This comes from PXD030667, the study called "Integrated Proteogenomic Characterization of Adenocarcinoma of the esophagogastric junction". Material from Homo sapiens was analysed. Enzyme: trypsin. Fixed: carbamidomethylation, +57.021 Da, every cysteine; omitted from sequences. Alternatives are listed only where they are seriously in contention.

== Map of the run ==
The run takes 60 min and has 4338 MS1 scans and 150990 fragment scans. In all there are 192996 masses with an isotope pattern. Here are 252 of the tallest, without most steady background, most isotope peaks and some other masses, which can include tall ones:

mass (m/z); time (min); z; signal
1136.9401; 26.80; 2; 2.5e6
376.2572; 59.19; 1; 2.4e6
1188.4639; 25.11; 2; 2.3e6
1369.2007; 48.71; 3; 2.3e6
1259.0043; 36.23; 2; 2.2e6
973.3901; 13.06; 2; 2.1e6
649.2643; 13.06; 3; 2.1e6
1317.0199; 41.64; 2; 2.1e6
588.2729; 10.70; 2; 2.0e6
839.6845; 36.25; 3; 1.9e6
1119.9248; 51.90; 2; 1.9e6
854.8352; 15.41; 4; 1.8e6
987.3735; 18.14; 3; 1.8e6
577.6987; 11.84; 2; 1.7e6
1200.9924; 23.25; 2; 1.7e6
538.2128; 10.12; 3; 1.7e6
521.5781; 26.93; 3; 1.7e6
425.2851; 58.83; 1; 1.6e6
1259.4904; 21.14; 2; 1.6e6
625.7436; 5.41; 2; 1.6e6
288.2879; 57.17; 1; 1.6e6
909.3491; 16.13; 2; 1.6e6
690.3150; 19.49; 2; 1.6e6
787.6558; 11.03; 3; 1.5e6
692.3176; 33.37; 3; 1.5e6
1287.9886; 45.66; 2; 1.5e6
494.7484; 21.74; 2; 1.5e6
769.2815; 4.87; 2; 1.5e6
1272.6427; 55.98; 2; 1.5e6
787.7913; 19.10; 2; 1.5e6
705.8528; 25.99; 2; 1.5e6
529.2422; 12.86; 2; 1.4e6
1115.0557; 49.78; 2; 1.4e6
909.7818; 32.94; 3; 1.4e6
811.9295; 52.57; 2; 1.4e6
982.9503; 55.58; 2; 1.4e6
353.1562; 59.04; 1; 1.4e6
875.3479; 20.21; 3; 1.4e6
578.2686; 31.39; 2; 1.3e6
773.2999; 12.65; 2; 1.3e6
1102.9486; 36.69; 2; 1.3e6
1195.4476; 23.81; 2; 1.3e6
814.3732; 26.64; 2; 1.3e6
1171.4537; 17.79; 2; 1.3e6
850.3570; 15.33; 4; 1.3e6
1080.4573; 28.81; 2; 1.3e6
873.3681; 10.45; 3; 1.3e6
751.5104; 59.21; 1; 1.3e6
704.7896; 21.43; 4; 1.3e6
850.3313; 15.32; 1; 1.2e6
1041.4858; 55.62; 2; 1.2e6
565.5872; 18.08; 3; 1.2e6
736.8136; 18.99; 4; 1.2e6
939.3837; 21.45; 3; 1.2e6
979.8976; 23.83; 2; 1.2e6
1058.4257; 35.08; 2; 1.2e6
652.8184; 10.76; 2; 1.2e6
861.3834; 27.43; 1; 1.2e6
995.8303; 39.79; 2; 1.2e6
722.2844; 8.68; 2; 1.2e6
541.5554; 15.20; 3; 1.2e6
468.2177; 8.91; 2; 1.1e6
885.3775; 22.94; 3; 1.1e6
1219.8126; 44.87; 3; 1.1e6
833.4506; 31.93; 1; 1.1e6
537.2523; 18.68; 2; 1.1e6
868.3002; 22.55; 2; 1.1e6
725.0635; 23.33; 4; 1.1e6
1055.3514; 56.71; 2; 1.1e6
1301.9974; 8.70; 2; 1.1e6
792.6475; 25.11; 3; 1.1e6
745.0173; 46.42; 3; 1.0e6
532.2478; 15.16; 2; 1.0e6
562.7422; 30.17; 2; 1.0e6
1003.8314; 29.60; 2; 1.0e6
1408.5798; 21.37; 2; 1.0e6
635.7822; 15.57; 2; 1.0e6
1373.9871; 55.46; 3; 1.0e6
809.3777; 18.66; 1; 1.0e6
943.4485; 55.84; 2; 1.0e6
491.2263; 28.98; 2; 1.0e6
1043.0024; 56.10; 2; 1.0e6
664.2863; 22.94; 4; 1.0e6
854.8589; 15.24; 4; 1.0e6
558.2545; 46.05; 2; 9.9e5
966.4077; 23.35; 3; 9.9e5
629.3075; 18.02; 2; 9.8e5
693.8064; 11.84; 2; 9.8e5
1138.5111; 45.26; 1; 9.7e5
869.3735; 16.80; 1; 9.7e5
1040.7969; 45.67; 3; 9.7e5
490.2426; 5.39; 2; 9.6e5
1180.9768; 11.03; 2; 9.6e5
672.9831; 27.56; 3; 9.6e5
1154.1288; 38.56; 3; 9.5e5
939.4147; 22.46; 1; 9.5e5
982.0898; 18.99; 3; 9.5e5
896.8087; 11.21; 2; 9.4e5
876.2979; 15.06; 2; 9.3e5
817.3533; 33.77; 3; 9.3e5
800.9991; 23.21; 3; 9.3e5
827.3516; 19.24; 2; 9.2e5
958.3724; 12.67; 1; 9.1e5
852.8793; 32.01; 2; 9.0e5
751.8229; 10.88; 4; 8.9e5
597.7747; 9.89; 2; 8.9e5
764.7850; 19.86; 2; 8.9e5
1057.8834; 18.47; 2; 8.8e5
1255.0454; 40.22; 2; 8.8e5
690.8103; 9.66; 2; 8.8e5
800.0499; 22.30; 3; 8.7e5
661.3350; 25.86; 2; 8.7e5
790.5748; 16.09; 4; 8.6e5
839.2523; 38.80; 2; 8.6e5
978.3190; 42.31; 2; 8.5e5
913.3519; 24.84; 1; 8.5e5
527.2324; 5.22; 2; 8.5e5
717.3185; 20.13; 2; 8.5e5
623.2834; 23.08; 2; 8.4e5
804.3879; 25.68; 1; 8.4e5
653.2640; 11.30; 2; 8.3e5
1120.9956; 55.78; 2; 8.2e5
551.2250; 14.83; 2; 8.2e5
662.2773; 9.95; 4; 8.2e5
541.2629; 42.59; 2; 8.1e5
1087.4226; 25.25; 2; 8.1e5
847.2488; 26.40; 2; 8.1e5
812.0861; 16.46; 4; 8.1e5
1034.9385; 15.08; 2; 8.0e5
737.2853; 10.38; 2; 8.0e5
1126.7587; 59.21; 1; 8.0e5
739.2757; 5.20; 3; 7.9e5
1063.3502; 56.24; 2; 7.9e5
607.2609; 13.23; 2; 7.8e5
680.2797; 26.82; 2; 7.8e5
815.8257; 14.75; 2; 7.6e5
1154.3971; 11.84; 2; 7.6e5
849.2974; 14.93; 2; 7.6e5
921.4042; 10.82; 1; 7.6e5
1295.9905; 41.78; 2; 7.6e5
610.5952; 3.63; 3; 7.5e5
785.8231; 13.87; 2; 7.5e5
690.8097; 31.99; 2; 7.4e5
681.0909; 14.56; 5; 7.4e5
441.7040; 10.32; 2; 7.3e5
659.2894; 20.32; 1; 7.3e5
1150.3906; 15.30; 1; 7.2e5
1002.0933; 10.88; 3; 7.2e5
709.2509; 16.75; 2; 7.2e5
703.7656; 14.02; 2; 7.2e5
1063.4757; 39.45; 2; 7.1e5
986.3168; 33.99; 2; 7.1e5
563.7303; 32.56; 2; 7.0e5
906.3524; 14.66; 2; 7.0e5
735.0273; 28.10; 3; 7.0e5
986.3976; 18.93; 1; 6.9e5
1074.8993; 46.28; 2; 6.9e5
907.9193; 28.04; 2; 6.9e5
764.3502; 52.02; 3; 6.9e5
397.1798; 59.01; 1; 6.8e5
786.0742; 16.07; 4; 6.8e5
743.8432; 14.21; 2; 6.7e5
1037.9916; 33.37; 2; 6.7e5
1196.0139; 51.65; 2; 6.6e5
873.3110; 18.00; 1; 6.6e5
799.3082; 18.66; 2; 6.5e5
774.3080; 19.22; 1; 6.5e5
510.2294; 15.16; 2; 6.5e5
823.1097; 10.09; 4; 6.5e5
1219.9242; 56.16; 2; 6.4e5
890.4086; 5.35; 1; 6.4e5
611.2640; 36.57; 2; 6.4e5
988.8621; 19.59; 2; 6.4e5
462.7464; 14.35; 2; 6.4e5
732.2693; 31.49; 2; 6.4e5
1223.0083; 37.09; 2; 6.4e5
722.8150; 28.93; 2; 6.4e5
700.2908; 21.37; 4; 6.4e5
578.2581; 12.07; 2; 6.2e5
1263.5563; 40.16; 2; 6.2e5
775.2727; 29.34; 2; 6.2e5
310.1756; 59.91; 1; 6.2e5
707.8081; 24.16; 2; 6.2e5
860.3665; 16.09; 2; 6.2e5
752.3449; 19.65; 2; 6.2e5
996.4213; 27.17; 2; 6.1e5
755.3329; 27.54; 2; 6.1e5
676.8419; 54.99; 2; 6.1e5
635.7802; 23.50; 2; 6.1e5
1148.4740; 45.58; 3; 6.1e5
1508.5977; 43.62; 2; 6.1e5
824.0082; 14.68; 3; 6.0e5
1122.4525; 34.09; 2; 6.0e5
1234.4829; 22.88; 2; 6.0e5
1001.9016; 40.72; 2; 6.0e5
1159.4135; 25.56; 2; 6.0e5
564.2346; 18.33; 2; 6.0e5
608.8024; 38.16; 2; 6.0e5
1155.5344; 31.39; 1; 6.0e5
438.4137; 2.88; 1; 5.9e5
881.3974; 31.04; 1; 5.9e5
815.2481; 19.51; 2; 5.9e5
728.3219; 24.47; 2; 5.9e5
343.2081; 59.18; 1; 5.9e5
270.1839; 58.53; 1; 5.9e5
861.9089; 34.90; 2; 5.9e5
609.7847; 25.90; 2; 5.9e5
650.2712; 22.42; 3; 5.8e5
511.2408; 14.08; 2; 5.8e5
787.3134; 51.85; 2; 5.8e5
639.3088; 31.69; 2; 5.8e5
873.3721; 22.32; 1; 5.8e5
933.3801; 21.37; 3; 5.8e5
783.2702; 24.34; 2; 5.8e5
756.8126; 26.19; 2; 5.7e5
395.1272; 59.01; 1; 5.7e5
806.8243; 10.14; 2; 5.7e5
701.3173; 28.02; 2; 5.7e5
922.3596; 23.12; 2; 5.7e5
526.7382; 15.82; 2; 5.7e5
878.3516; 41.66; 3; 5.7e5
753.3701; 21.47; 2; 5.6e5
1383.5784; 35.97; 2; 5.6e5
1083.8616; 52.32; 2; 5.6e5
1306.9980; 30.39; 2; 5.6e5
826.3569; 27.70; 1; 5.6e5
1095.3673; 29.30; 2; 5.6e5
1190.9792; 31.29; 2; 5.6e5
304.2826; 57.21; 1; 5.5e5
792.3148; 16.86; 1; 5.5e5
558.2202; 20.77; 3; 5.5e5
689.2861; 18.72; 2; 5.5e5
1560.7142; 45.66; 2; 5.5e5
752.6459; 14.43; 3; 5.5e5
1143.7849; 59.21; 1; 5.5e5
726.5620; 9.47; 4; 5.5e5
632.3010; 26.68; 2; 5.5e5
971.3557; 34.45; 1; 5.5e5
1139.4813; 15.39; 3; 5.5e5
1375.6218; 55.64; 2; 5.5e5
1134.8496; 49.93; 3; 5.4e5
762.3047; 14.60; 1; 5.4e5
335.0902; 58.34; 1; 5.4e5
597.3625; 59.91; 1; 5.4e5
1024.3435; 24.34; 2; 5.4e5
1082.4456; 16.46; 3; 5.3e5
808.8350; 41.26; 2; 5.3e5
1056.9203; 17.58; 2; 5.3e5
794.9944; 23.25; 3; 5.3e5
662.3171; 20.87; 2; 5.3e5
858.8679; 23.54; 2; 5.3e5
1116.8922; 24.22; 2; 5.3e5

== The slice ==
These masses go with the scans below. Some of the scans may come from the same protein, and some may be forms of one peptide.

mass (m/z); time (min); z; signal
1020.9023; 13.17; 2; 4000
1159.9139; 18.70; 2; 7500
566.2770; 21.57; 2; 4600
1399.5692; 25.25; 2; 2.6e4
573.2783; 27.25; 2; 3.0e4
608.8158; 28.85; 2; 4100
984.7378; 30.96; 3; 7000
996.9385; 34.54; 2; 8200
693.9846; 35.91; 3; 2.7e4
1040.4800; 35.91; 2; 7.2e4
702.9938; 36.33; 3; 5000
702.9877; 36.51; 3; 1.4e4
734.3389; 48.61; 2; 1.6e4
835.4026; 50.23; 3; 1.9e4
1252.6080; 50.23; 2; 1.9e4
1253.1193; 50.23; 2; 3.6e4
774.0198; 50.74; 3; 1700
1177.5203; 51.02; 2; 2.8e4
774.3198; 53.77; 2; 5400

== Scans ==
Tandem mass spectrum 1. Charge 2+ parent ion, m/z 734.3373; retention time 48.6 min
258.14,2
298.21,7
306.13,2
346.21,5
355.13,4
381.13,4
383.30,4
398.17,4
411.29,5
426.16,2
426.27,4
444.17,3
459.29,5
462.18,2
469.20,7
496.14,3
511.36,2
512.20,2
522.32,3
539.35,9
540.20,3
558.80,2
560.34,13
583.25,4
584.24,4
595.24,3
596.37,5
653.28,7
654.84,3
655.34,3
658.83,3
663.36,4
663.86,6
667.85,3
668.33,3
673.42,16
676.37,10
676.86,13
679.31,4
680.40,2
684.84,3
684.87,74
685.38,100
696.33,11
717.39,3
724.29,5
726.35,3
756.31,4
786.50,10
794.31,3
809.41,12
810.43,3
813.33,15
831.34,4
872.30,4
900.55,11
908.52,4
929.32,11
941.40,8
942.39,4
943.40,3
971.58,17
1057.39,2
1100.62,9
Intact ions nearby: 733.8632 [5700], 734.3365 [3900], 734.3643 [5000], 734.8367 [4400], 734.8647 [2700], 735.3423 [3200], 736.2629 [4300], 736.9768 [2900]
First choice: ALLLQGPSQS(+79.97)SSEA [low]; ALLLQGPSQSS(+79.97)SEA [very low]; ALLLQGPSQSSS(+79.97)EA [very low]
Source protein: Regulator of G-protein signaling 19 (RGS19, P49795)
Matched peaks (first sequence):
298.21,b3
306.13,y3
383.30,a4
411.29,b4
462.18,y5-H3PO4
511.36,a5
522.32,b5-NH3
539.35,b5
596.37,b6
831.34,y9-H3PO4
872.30,y8
908.52,b9
929.32,y9
1057.39,y10

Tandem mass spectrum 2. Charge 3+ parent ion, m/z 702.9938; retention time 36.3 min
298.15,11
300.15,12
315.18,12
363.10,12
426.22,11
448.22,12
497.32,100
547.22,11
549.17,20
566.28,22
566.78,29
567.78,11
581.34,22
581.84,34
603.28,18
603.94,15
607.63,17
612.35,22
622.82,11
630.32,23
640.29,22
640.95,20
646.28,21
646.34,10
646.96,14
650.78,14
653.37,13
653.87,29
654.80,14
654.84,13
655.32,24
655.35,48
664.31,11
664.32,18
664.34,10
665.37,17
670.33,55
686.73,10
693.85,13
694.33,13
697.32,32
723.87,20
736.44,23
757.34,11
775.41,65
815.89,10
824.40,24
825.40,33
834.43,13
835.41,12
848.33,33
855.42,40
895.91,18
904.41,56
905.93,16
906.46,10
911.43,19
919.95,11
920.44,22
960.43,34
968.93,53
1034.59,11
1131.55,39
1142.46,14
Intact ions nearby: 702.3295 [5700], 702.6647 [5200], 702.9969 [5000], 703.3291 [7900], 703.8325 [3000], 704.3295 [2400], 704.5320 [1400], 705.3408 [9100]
First choice: GLECSDWKPEAGLS(+79.97)PPRK [very high]
Source protein: Transcription elongation factor A protein 3 (TCEA3, O75764)
Matched peaks:
300.15,b3
315.18,internal WK
363.10,internal CSD
497.32,y4
547.22,b5
549.17,internal CSDW
566.28,y10^2
566.78,y10^2 iso1
581.34,y11-H3PO4^2
603.28,y15^3
630.32,y11^2
664.32,y5
670.33,p-H3PO4^3
697.32,p-NH3^3
736.44,y7-H3PO4
775.41,y14-H3PO4^2
815.89,y14-NH3^2
824.40,y14^2
834.43,y7
848.33,b7
855.42,y15-H3PO4^2
895.91,y15-NH3^2
904.41,y15^2
919.95,y16-H3PO4^2
920.44,y16-H3PO4^2 iso1
960.43,y16-NH3^2
968.93,y16^2
1131.55,y10

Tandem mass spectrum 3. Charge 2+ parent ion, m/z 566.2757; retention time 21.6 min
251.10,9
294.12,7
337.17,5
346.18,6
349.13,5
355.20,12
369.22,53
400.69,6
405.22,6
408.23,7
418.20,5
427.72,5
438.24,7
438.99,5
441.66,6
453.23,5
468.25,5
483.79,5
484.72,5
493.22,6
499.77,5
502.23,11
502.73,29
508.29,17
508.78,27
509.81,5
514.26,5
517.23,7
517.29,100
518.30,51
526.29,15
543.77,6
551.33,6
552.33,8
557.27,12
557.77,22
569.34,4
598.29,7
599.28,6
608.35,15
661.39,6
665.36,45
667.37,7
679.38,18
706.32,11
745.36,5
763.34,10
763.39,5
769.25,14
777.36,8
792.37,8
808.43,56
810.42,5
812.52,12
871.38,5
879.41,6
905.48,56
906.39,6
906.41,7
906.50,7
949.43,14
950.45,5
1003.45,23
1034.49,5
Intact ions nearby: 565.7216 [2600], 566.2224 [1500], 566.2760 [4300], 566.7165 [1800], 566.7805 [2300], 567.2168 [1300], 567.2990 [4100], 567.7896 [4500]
First choice: KPEAGLS(+79.97)PPR [very high]
Source protein: Transcription elongation factor A protein 3 (TCEA3, O75764)
Matched peaks:
355.20,b3
369.22,y3
408.23,b4-H2O
438.24,y4-H3PO4
502.23,y9^2
517.29,p-H3PO4^2
551.33,y5-H3PO4
557.27,p-H2O^2
557.77,p-NH3^2
608.35,y6-H3PO4
665.36,b7-H3PO4
679.38,y7-H3PO4
706.32,y6
763.34,b7
777.36,y7
808.43,y8-H3PO4
905.48,y9-H3PO4
906.41,y8
1003.45,y9

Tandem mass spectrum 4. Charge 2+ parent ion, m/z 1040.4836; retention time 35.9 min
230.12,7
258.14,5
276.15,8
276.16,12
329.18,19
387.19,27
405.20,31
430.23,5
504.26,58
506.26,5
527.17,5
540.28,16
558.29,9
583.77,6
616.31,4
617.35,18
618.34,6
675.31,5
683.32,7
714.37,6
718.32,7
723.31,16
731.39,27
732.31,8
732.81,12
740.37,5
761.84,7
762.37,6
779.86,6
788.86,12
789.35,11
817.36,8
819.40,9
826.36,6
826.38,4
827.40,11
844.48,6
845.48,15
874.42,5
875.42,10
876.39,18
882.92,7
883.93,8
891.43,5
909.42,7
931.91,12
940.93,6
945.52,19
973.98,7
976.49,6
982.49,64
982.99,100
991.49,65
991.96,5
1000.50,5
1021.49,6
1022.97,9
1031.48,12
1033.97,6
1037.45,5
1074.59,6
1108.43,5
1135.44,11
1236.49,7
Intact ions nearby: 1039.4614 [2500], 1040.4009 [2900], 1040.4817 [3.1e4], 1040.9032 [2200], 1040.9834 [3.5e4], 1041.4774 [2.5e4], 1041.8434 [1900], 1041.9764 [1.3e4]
First choice: SLQTQGSS(+79.97)HETLNIVEEK [low]; SLQTQGS(+79.97)SHETLNIVEEK [low]
Source protein: Band 4.1-like protein 2 (EPB41L2, O43491)
Matched peaks (first sequence):
230.12,internal QT
258.14,y2-H2O
276.16,y2
329.18,b3
387.19,y3-H2O
405.20,y3
430.23,b4
504.26,y4
540.28,b5-H2O
558.29,b5
617.35,y5
683.32,b13-H3PO4^2
714.37,y6-NH3
723.31,b13-H2O^2
731.39,y6
732.31,b13^2
732.81,b13^2 iso1
761.84,y13^2
779.86,b14-H2O^2
788.86,b14^2
817.36,y14-NH3^2
827.40,y15-H3PO4^2
844.48,y7
876.39,y15^2
891.43,y16-H3PO4^2
931.91,y16-NH3^2
945.52,y8
991.49,p-H3PO4^2
1031.48,p-H2O^2
1037.45,b10-H3PO4
1074.59,y9
1135.44,b10
1236.49,b11

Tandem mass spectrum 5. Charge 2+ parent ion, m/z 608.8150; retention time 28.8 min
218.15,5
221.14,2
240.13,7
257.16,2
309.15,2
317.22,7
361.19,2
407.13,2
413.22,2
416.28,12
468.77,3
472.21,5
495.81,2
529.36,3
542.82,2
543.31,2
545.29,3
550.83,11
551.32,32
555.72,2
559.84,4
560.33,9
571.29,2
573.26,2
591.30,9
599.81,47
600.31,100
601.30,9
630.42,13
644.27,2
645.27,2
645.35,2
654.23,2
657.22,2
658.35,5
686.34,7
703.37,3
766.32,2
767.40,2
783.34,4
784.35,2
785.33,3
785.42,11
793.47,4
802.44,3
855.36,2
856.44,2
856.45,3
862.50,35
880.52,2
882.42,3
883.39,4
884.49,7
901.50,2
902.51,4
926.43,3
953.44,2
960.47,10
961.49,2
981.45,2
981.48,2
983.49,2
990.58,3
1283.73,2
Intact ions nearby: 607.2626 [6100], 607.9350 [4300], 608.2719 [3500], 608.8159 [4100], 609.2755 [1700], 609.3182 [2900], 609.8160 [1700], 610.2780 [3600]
First choice: QKS(+79.97)YTLVVAK [very high]
Source protein: Band 4.1-like protein 2 (EPB41L2, O43491)
Matched peaks:
218.15,y2
240.13,b2-NH3
257.16,b2
317.22,y3
407.13,b3-NH3
416.28,y4
529.36,y5
599.81,p-H2O^2
600.31,p-NH3^2
630.42,y6
703.37,b6-H3PO4
783.34,b6-H2O
793.47,y7
802.44,b7-H3PO4
862.50,y8-H3PO4
883.39,b7-NH3
901.50,b8-H3PO4
960.47,y8
981.48,b8-H2O

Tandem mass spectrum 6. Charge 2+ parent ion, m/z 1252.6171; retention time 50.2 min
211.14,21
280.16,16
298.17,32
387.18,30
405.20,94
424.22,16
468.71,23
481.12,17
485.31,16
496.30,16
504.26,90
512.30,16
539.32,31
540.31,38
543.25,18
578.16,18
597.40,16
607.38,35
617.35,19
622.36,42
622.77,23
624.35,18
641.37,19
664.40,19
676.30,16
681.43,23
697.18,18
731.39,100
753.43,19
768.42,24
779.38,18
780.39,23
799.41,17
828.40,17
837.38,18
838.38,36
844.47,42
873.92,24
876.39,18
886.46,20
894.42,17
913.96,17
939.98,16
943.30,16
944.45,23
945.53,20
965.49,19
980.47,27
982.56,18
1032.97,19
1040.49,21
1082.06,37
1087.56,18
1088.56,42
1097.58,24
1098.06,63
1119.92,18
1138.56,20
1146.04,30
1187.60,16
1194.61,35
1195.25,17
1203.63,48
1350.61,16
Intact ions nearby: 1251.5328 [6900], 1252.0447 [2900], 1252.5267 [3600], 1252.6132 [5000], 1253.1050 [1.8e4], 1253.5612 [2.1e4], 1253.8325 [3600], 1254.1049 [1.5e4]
First choice: ITPLSLQTQGSS(+79.97)HETLNIVEEK [low]; ITPLSLQTQGS(+79.97)SHETLNIVEEK [low]
Source protein: Band 4.1-like protein 2 (EPB41L2, O43491)
Matched peaks (first sequence):
387.18,y3-H2O
405.20,y3
504.26,y4
512.30,b5
539.32,internal PLSLQ
607.38,b6-H2O
617.35,y5
731.39,y6
844.47,y7
876.39,y15^2
944.45,b17^2
945.53,y8
982.56,b9
1040.49,y18^2
1194.61,y10-NH3
1203.63,p-H3PO4^2

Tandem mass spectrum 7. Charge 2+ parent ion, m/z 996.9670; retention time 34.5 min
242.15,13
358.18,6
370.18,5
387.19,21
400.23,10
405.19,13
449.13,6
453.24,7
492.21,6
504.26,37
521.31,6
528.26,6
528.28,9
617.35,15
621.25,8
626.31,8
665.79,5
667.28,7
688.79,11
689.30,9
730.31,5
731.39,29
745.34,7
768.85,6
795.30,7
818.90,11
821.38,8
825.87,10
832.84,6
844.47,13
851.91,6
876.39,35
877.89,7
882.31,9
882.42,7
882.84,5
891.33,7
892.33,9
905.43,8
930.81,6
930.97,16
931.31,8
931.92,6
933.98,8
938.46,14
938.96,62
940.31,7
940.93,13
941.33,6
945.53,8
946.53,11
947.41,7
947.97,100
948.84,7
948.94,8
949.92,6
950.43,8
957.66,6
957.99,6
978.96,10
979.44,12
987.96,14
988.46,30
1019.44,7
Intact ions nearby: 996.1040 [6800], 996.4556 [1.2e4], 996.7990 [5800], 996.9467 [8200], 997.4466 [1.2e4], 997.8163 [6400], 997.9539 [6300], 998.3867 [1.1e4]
First choice: LQTQGSS(+79.97)HETLNIVEEK [moderate]; LQTQGS(+79.97)SHETLNIVEEK [very low]
Source protein: Band 4.1-like protein 2 (EPB41L2, O43491)
Matched peaks (first sequence):
242.15,b2
387.19,y3-H2O
405.19,y3
453.24,b4-H2O
504.26,y4
528.28,b5
617.35,y5
688.79,b12^2
731.39,y6
745.34,b13^2
821.38,b8-H3PO4
825.87,y14^2
844.47,y7
876.39,y15^2
931.92,y16-NH3^2
945.53,y8
947.97,p-H3PO4^2
950.43,b9-H3PO4
987.96,p-H2O^2
988.46,p-NH3^2

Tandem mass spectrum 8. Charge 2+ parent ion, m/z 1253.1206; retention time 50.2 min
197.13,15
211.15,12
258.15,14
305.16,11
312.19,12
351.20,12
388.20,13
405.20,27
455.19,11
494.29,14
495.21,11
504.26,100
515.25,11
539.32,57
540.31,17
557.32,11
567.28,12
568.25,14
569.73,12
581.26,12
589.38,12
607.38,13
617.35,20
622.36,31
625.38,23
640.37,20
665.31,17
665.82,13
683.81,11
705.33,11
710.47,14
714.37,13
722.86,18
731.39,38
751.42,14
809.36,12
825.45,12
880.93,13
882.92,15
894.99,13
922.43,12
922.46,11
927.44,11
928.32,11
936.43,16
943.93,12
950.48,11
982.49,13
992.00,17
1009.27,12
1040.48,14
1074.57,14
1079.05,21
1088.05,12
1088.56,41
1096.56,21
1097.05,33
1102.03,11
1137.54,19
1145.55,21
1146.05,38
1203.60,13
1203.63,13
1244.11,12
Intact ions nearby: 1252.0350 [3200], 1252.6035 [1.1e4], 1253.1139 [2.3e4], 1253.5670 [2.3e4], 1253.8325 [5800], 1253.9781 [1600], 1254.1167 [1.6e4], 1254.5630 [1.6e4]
First choice: ITPLSLQTQGS(+79.97)SHETLNIVEEK selected as M+1 [low]; ITPLSLQTQGSS(+79.97)HETLNIVEEK selected as M+1 [very low]; ITPLSLQT(+79.97)QGSSHETLNIVEEK selected as M+1 [very low]
Source protein: Band 4.1-like protein 2 (EPB41L2, O43491)
Matched peaks (first sequence):
197.13,b2-H2O
312.19,b3
405.20,y3
455.19,internal SHET
494.29,b5-H2O
504.26,y4
539.32,internal PLSLQ
607.38,b6-H2O
617.35,y5
625.38,b6
714.37,y6-NH3
731.39,y6
1040.48,y18^2
1074.57,y9
1096.56,y20-H3PO4^2
1097.05,y20-H3PO4^2 iso1
1145.55,y20^2
1146.05,y20^2 iso1
1203.63,p-H3PO4^2
1244.11,p-NH3^2

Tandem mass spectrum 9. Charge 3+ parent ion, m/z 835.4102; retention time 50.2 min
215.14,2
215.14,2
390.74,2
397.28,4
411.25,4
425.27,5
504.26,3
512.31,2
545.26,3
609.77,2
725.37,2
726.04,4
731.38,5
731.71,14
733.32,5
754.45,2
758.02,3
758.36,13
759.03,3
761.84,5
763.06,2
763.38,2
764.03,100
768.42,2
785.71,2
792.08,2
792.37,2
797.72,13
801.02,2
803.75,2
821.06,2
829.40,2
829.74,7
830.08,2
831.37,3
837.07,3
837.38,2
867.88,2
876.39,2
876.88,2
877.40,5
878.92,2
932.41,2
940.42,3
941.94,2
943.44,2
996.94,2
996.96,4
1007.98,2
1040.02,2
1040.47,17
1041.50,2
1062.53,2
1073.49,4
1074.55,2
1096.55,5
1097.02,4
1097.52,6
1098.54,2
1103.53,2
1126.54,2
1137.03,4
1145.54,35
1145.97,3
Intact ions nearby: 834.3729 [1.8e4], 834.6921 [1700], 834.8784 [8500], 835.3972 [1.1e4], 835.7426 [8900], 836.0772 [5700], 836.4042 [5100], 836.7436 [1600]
First choice: ITPLSLQTQGS(+79.97)SHETLNIVEEK [low]; ITPLSLQTQGSS(+79.97)HETLNIVEEK [low]
Source protein: Band 4.1-like protein 2 (EPB41L2, O43491)
Matched peaks (first sequence):
215.14,b2
397.28,a4
425.27,b4
504.26,y4
512.31,b5
731.38,b14-H3PO4^2
733.32,y12^2
761.84,y13^2
764.03,y20^3
797.72,y21^3
829.40,p-H2O^3
829.74,p-NH3^3
867.88,y15-NH3^2
876.39,y15^2
940.42,y16^2
996.96,y17^2
1040.47,y18^2
1041.50,b19-H2O^2
1074.55,y9
1096.55,y20-H3PO4^2
1097.02,y19^2
1097.52,y19^2 iso1
1137.03,y20-NH3^2
1145.54,y20^2

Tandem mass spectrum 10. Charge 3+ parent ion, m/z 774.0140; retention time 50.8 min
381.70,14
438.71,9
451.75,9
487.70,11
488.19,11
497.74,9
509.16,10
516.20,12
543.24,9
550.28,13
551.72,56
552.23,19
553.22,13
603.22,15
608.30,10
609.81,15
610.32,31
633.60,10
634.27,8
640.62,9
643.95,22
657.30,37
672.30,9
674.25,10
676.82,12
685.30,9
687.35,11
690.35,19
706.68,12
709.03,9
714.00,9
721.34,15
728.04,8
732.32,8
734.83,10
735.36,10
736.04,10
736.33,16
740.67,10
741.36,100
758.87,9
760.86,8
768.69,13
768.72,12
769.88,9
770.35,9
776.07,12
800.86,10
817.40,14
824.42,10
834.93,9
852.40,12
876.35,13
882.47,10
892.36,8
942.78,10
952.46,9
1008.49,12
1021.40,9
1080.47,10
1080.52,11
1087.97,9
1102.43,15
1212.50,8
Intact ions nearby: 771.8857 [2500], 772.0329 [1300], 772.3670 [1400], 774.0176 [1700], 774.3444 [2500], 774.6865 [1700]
First choice: RVS(+79.97)RS(+79.97)LDGAPIGVMDQSLMK [high]
Source protein: Band 4.1-like protein 2 (EPB41L2, O43491)
Matched peaks:
438.71,b7-H3PO4^2
487.70,b7^2
516.20,b8^2
551.72,b9^2
609.81,y11^2
685.30,b12^2
721.34,y6
734.83,b13^2
741.36,p-H3PO4^3
852.40,y7
1008.49,y9
1102.43,b9

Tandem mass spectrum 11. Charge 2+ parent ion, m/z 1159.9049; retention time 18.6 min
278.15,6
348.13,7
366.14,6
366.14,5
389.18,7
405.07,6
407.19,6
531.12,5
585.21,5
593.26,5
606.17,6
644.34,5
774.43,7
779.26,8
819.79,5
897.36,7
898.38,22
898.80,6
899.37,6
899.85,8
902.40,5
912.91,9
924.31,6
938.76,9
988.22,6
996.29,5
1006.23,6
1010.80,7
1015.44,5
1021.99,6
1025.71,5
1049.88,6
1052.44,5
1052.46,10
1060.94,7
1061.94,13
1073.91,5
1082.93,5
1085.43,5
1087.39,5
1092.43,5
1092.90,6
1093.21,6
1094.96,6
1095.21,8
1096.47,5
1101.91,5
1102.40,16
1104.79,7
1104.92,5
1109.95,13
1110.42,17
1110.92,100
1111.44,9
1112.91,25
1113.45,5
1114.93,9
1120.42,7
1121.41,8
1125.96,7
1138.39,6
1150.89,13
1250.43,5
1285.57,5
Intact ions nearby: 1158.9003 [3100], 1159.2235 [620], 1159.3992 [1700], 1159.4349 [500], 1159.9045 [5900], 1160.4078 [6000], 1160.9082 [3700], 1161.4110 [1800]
First choice: unassigned

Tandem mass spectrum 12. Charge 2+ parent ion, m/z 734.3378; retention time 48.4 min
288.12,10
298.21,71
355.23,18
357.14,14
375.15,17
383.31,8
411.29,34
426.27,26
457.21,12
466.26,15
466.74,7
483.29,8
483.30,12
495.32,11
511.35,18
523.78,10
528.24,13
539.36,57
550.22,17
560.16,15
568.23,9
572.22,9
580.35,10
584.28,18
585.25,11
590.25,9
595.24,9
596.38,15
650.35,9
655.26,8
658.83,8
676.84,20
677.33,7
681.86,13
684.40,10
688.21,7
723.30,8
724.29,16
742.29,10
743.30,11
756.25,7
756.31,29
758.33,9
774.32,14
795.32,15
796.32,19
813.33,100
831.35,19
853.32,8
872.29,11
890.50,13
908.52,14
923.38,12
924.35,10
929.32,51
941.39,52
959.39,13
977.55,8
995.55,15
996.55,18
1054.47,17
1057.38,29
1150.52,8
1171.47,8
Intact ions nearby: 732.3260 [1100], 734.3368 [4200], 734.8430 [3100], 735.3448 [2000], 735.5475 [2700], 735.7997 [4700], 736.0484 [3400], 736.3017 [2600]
First choice: ALLLQGPSQSSS(+79.97)EA [moderate]; ALLLQGPSQSS(+79.97)SEA [very low]
Source protein: Regulator of G-protein signaling 19 (RGS19, P49795)
Matched peaks (first sequence):
288.12,y3-H3PO4
298.21,b3
355.23,internal LLQ
375.15,y4-H3PO4
411.29,b4
539.36,b5
560.16,y5
590.25,y6-H3PO4
596.38,b6
688.21,y6
774.32,y8-H3PO4
831.35,y9-H3PO4
872.29,y8
890.50,b9-H2O
908.52,b9
929.32,y9
959.39,y10-H3PO4
977.55,b10-H2O
995.55,b10
996.55,b10 iso1
1057.38,y10

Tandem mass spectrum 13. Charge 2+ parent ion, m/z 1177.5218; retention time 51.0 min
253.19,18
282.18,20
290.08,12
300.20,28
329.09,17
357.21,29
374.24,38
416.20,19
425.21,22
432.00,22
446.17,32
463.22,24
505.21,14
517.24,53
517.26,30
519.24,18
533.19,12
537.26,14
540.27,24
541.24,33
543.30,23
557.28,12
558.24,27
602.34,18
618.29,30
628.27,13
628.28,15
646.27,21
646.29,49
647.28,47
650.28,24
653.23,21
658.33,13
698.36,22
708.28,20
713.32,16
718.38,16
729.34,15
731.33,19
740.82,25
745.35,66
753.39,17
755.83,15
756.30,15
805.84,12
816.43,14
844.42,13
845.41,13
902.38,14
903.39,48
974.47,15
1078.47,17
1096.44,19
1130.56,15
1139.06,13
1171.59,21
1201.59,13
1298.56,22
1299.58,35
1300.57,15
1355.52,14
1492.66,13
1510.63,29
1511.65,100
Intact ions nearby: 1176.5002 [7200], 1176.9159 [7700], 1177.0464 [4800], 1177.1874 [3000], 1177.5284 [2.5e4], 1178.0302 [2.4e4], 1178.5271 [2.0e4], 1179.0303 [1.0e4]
First choice: none found

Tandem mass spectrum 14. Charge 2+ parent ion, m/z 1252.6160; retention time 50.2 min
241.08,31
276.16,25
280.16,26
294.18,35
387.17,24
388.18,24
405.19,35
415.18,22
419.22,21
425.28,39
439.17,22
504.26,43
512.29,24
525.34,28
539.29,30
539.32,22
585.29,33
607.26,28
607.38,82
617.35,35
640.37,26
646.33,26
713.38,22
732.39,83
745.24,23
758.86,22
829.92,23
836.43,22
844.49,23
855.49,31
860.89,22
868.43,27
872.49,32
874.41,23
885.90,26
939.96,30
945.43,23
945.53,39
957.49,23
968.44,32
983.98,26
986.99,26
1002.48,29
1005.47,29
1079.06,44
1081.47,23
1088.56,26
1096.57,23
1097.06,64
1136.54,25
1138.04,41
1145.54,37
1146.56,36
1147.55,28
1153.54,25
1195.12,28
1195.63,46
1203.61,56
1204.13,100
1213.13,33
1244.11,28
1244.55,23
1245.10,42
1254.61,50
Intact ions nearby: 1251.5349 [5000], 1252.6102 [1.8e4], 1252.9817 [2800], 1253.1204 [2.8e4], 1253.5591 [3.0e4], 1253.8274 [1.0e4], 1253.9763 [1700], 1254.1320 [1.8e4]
First choice: ITPLSLQTQGSS(+79.97)HETLNIVEEK [low]; ITPLSLQTQGS(+79.97)SHETLNIVEEK [very low]
Source protein: Band 4.1-like protein 2 (EPB41L2, O43491), if the peptide is right
Matched peaks (first sequence):
276.16,y2
294.18,b3-H2O
405.19,y3
425.28,b4
504.26,y4
539.32,internal PLSLQ
607.38,b6-H2O
617.35,y5
640.37,internal PLSLQT
713.38,y6-H2O
844.49,y7
945.53,y8
1096.57,y20-H3PO4^2
1136.54,y20-H2O^2
1145.54,y20^2
1195.63,b12-H3PO4
1203.61,p-H3PO4^2
1244.11,p-NH3^2

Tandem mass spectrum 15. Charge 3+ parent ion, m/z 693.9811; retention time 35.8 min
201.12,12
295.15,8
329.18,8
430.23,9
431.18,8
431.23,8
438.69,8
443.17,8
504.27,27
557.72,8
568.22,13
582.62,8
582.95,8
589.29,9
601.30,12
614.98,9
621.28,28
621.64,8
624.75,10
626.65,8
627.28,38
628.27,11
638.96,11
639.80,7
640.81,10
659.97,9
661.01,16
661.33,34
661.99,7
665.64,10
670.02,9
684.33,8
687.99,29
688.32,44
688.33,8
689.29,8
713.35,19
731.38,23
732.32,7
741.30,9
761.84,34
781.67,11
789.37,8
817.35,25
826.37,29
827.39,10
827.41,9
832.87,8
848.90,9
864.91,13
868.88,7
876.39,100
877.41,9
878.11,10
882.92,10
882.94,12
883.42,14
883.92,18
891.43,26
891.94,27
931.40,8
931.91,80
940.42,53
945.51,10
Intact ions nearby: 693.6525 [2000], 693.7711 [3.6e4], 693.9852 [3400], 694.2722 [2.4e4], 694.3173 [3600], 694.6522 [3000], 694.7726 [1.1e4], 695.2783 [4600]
First choice: SLQTQGSS(+79.97)HETLNIVEEK [low]; SLQTQGSSHET(+79.97)LNIVEEK [very low]; SLQTQGS(+79.97)SHETLNIVEEK [very low]
Source protein: Band 4.1-like protein 2 (EPB41L2, O43491)
Matched peaks (first sequence):
201.12,b2
329.18,b3
430.23,b4
504.27,y4
568.22,b10^2
627.28,y16^3
661.33,p-H3PO4^3
684.33,b7-H2O
687.99,p-H2O^3
688.32,p-NH3^3
731.38,y6
732.32,b13^2
761.84,y13^2
817.35,y14-NH3^2
827.41,y15-H3PO4^2
876.39,y15^2
891.43,y16-H3PO4^2
931.40,y16-H2O^2
931.91,y16-NH3^2
940.42,y16^2
945.51,y8

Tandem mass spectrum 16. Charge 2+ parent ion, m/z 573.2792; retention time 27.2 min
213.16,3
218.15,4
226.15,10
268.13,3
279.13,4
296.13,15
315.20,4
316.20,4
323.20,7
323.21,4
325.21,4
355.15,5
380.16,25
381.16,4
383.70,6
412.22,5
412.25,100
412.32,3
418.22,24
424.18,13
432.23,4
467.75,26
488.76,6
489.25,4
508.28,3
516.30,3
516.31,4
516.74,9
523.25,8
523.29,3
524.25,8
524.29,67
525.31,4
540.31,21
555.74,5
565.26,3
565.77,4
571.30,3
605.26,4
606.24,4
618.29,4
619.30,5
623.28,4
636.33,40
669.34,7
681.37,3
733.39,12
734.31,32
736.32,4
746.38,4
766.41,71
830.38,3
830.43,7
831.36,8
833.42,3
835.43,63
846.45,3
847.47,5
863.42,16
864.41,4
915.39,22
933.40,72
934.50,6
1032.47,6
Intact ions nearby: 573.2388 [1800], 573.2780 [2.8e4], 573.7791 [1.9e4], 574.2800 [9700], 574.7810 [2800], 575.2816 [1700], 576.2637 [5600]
First choice: LVS(+79.97)PEQPPKA [very high]
Source protein: Band 4.1-like protein 2 (EPB41L2, O43491)
Matched peaks:
213.16,b2
226.15,internal PK
315.20,y3
380.16,b3
383.70,y7^2
412.25,y4
418.22,y8-H3PO4^2
467.75,y9-H3PO4^2
508.28,b5-H3PO4
516.74,y9^2
523.29,y5-NH3
524.29,p-H3PO4^2
540.31,y5
606.24,b5
636.33,b6-H3PO4
669.34,y6
733.39,b7-H3PO4
734.31,b6
766.41,y7
830.43,b8-H3PO4
831.36,b7
835.43,y8-H3PO4
915.39,y8-H2O
933.40,y8
934.50,y9-H3PO4
1032.47,y9

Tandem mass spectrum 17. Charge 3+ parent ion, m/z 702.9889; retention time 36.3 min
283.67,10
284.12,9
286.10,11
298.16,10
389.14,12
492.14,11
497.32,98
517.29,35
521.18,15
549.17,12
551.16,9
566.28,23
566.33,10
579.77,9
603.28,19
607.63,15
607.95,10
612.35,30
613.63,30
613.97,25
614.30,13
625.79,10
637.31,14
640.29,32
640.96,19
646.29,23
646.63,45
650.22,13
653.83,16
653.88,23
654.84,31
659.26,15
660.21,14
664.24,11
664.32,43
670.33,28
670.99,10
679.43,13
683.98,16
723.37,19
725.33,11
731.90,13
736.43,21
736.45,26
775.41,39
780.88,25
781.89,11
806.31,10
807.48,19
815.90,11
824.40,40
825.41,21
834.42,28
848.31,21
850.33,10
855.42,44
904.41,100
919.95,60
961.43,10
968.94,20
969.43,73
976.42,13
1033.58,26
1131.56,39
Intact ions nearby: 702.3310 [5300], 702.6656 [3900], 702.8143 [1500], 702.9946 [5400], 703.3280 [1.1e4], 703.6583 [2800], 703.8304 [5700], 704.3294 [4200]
Same precursor as scan 2 and at about the same time. Shared peaks include that scan's y5, y7, y10, y10^2, y14^2, y15^2, y15^3 and y16^2.
First choice: GLECSDWKPEAGLS(+79.97)PPRK [very high]
Source protein: Transcription elongation factor A protein 3 (TCEA3, O75764)
Matched peaks:
283.67,y5-H3PO4^2
389.14,internal SDW
492.14,internal ECSD
497.32,y4
517.29,y10-H3PO4^2
566.28,y10^2
566.33,y5-H3PO4
603.28,y15^3
646.29,y16^3
646.63,y16^3 iso1
664.32,y5
670.33,p-H3PO4^3
679.43,y6-H3PO4
683.98,y17^3
723.37,y12^2
731.90,y13-H3PO4^2
736.45,y7-H3PO4
775.41,y14-H3PO4^2
780.88,y13^2
807.48,y8-H3PO4
815.90,y14-NH3^2
824.40,y14^2
834.42,y7
848.31,b7
855.42,y15-H3PO4^2
904.41,y15^2
919.95,y16-H3PO4^2
968.94,y16^2
976.42,b8
1033.58,y10-H3PO4
1131.56,y10

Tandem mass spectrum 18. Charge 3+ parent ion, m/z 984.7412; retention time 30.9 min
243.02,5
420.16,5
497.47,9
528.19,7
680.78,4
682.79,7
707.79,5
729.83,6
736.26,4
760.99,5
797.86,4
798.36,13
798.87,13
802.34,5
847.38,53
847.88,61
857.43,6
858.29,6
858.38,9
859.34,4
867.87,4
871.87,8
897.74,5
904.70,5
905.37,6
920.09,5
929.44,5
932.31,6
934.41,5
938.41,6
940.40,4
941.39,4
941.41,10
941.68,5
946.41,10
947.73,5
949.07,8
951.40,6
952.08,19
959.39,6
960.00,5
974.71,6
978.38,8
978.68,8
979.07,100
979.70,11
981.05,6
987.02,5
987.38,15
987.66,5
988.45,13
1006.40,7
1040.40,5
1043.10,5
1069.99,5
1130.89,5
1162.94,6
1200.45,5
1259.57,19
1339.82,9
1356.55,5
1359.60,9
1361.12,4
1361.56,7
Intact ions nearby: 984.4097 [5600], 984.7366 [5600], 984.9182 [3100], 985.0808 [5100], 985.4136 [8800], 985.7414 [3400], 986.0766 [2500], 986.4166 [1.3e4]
First choice: QITGPEEADRPPSMSSHDTAS(+79.97)PAAPS(+79.97)R [very low]; QITGPEEADRPPSMSSHDT(+79.97)AS(+79.97)PAAPSR [very low]; QITGPEEADRPPSMSSHDT(+79.97)ASPAAPS(+79.97)R [very low]
Source protein: Regulator of G-protein signaling 19 (RGS19, P49795), if the peptide is right
Matched peaks (first sequence):
798.87,b15^2
941.41,b9
952.08,p-H3PO4^3
979.07,p-NH3^3
1006.40,y18^2

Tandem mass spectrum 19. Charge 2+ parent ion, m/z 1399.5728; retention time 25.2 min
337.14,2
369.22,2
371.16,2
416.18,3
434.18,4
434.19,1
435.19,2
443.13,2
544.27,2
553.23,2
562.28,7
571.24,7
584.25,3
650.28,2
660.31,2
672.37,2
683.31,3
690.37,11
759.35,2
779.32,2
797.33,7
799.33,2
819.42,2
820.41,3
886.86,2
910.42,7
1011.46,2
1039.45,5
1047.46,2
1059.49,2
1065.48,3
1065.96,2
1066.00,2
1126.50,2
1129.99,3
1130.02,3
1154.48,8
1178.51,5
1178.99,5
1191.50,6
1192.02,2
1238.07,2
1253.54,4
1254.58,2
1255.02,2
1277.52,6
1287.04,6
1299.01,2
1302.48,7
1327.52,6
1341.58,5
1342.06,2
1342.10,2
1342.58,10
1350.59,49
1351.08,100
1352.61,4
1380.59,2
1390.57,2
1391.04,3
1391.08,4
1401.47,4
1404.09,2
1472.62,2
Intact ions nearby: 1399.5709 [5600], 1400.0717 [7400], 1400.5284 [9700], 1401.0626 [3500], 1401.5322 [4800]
First choice: unidentified

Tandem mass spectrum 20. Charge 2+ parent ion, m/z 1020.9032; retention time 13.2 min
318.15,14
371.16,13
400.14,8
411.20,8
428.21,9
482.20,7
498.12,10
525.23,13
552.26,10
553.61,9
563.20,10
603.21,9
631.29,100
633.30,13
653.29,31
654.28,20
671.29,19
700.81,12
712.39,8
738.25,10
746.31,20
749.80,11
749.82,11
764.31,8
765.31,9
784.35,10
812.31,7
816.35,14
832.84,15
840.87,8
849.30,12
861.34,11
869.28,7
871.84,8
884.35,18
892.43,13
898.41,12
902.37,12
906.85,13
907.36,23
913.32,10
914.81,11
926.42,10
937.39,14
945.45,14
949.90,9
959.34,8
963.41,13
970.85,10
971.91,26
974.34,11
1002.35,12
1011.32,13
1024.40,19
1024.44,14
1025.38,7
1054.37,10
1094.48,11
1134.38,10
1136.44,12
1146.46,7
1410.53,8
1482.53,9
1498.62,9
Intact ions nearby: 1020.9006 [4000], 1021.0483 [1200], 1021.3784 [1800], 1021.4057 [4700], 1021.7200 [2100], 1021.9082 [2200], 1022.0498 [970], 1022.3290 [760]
First choice: EVAENQQNQSS(+79.97)DPEEEK [moderate]; EVAENQQNQS(+79.97)SDPEEEK [very low]
Source protein: Band 4.1-like protein 2 (EPB41L2, O43491)
Matched peaks (first sequence):
371.16,internal NQQ
525.23,b5-H2O
631.29,y5
653.29,b6-H2O
654.28,b6-NH3
671.29,b6
700.81,y12-H3PO4^2
746.31,y6
902.37,y8-H3PO4
906.85,y15^2
913.32,y7
971.91,p-H3PO4^2
1024.44,b9-NH3
1410.53,b12

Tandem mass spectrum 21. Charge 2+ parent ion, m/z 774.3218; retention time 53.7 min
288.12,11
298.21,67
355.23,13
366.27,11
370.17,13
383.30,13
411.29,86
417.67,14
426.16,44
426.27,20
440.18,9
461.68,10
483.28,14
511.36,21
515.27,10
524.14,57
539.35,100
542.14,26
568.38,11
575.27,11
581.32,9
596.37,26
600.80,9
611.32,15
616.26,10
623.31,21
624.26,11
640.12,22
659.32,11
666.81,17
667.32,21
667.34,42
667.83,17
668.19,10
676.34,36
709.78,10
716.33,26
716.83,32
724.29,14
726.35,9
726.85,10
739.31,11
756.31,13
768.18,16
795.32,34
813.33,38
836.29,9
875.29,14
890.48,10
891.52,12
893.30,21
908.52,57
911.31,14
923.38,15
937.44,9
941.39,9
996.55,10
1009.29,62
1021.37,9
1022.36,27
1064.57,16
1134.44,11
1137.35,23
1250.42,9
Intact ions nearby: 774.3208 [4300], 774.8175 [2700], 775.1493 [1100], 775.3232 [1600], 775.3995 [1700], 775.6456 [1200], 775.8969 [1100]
First choice: ALLLQGPSQSS(+79.97)S(+79.97)EA [low]; ALLLQGPSQS(+79.97)SS(+79.97)EA [low]
Source protein: Regulator of G-protein signaling 19 (RGS19, P49795)
Matched peaks (first sequence):
288.12,y3-H3PO4
298.21,b3
355.23,internal LLQ
370.17,internal QGPS
411.29,b4
511.36,a5
539.35,b5
542.14,y5-H3PO4
568.38,a6
596.37,b6
640.12,y5
768.18,y6
908.52,b9
911.31,y9-H3PO4
1009.29,y9
1064.57,b11-H3PO4
1137.35,y10
1250.42,y11

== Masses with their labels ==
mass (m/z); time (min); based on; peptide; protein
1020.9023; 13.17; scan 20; EVAENQQNQSS(+79.97)DPEEEK (site uncertain); EPB41L2
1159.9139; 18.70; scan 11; no label; -
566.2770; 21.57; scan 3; KPEAGLS(+79.97)PPR; TCEA3
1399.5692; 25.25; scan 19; no label; -
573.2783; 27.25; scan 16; LVS(+79.97)PEQPPKA; EPB41L2
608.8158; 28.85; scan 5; QKS(+79.97)YTLVVAK; EPB41L2
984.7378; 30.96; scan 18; QITGPEEADRPPSMSSHDTAS(+79.97)PAAPS(+79.97)R (only a guess); RGS19, if the peptide is right
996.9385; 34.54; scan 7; LQTQGSS(+79.97)HETLNIVEEK (site uncertain); EPB41L2
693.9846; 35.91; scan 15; SLQTQGSS(+79.97)HETLNIVEEK (site uncertain); EPB41L2
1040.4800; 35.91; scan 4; SLQTQGSS(+79.97)HETLNIVEEK (site uncertain); EPB41L2
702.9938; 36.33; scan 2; GLECSDWKPEAGLS(+79.97)PPRK; TCEA3
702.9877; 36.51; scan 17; GLECSDWKPEAGLS(+79.97)PPRK; TCEA3
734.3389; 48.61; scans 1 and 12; ALLLQGPSQSSS(+79.97)EA (site uncertain); RGS19
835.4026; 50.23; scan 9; ITPLSLQTQGS(+79.97)SHETLNIVEEK (site uncertain); EPB41L2
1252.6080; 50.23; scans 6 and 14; ITPLSLQTQGSS(+79.97)HETLNIVEEK (only a guess); EPB41L2, if the peptide is right
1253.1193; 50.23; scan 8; ITPLSLQTQGS(+79.97)SHETLNIVEEK selected as M+1 (site uncertain); EPB41L2
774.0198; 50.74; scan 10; RVS(+79.97)RS(+79.97)LDGAPIGVMDQSLMK; EPB41L2
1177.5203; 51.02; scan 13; no label; -
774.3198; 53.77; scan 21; ALLLQGPSQSS(+79.97)S(+79.97)EA (site uncertain); RGS19

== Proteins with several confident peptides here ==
- Scans 2, 3 and 17: 2 peptides of Transcription elongation factor A protein 3 (TCEA3, O75764). These scans cover residues 102-119 of its 348 residues.
- Scans 4, 5, 6, 7, 8, 9, 10, 15, 16 and 20: 7 peptides of Band 4.1-like protein 2 (EPB41L2, O43491). These scans cover residues 29-45, 85-94, 497-506, 546-565 and 672-693 of its 1005 residues. Scan 14 may belong here too.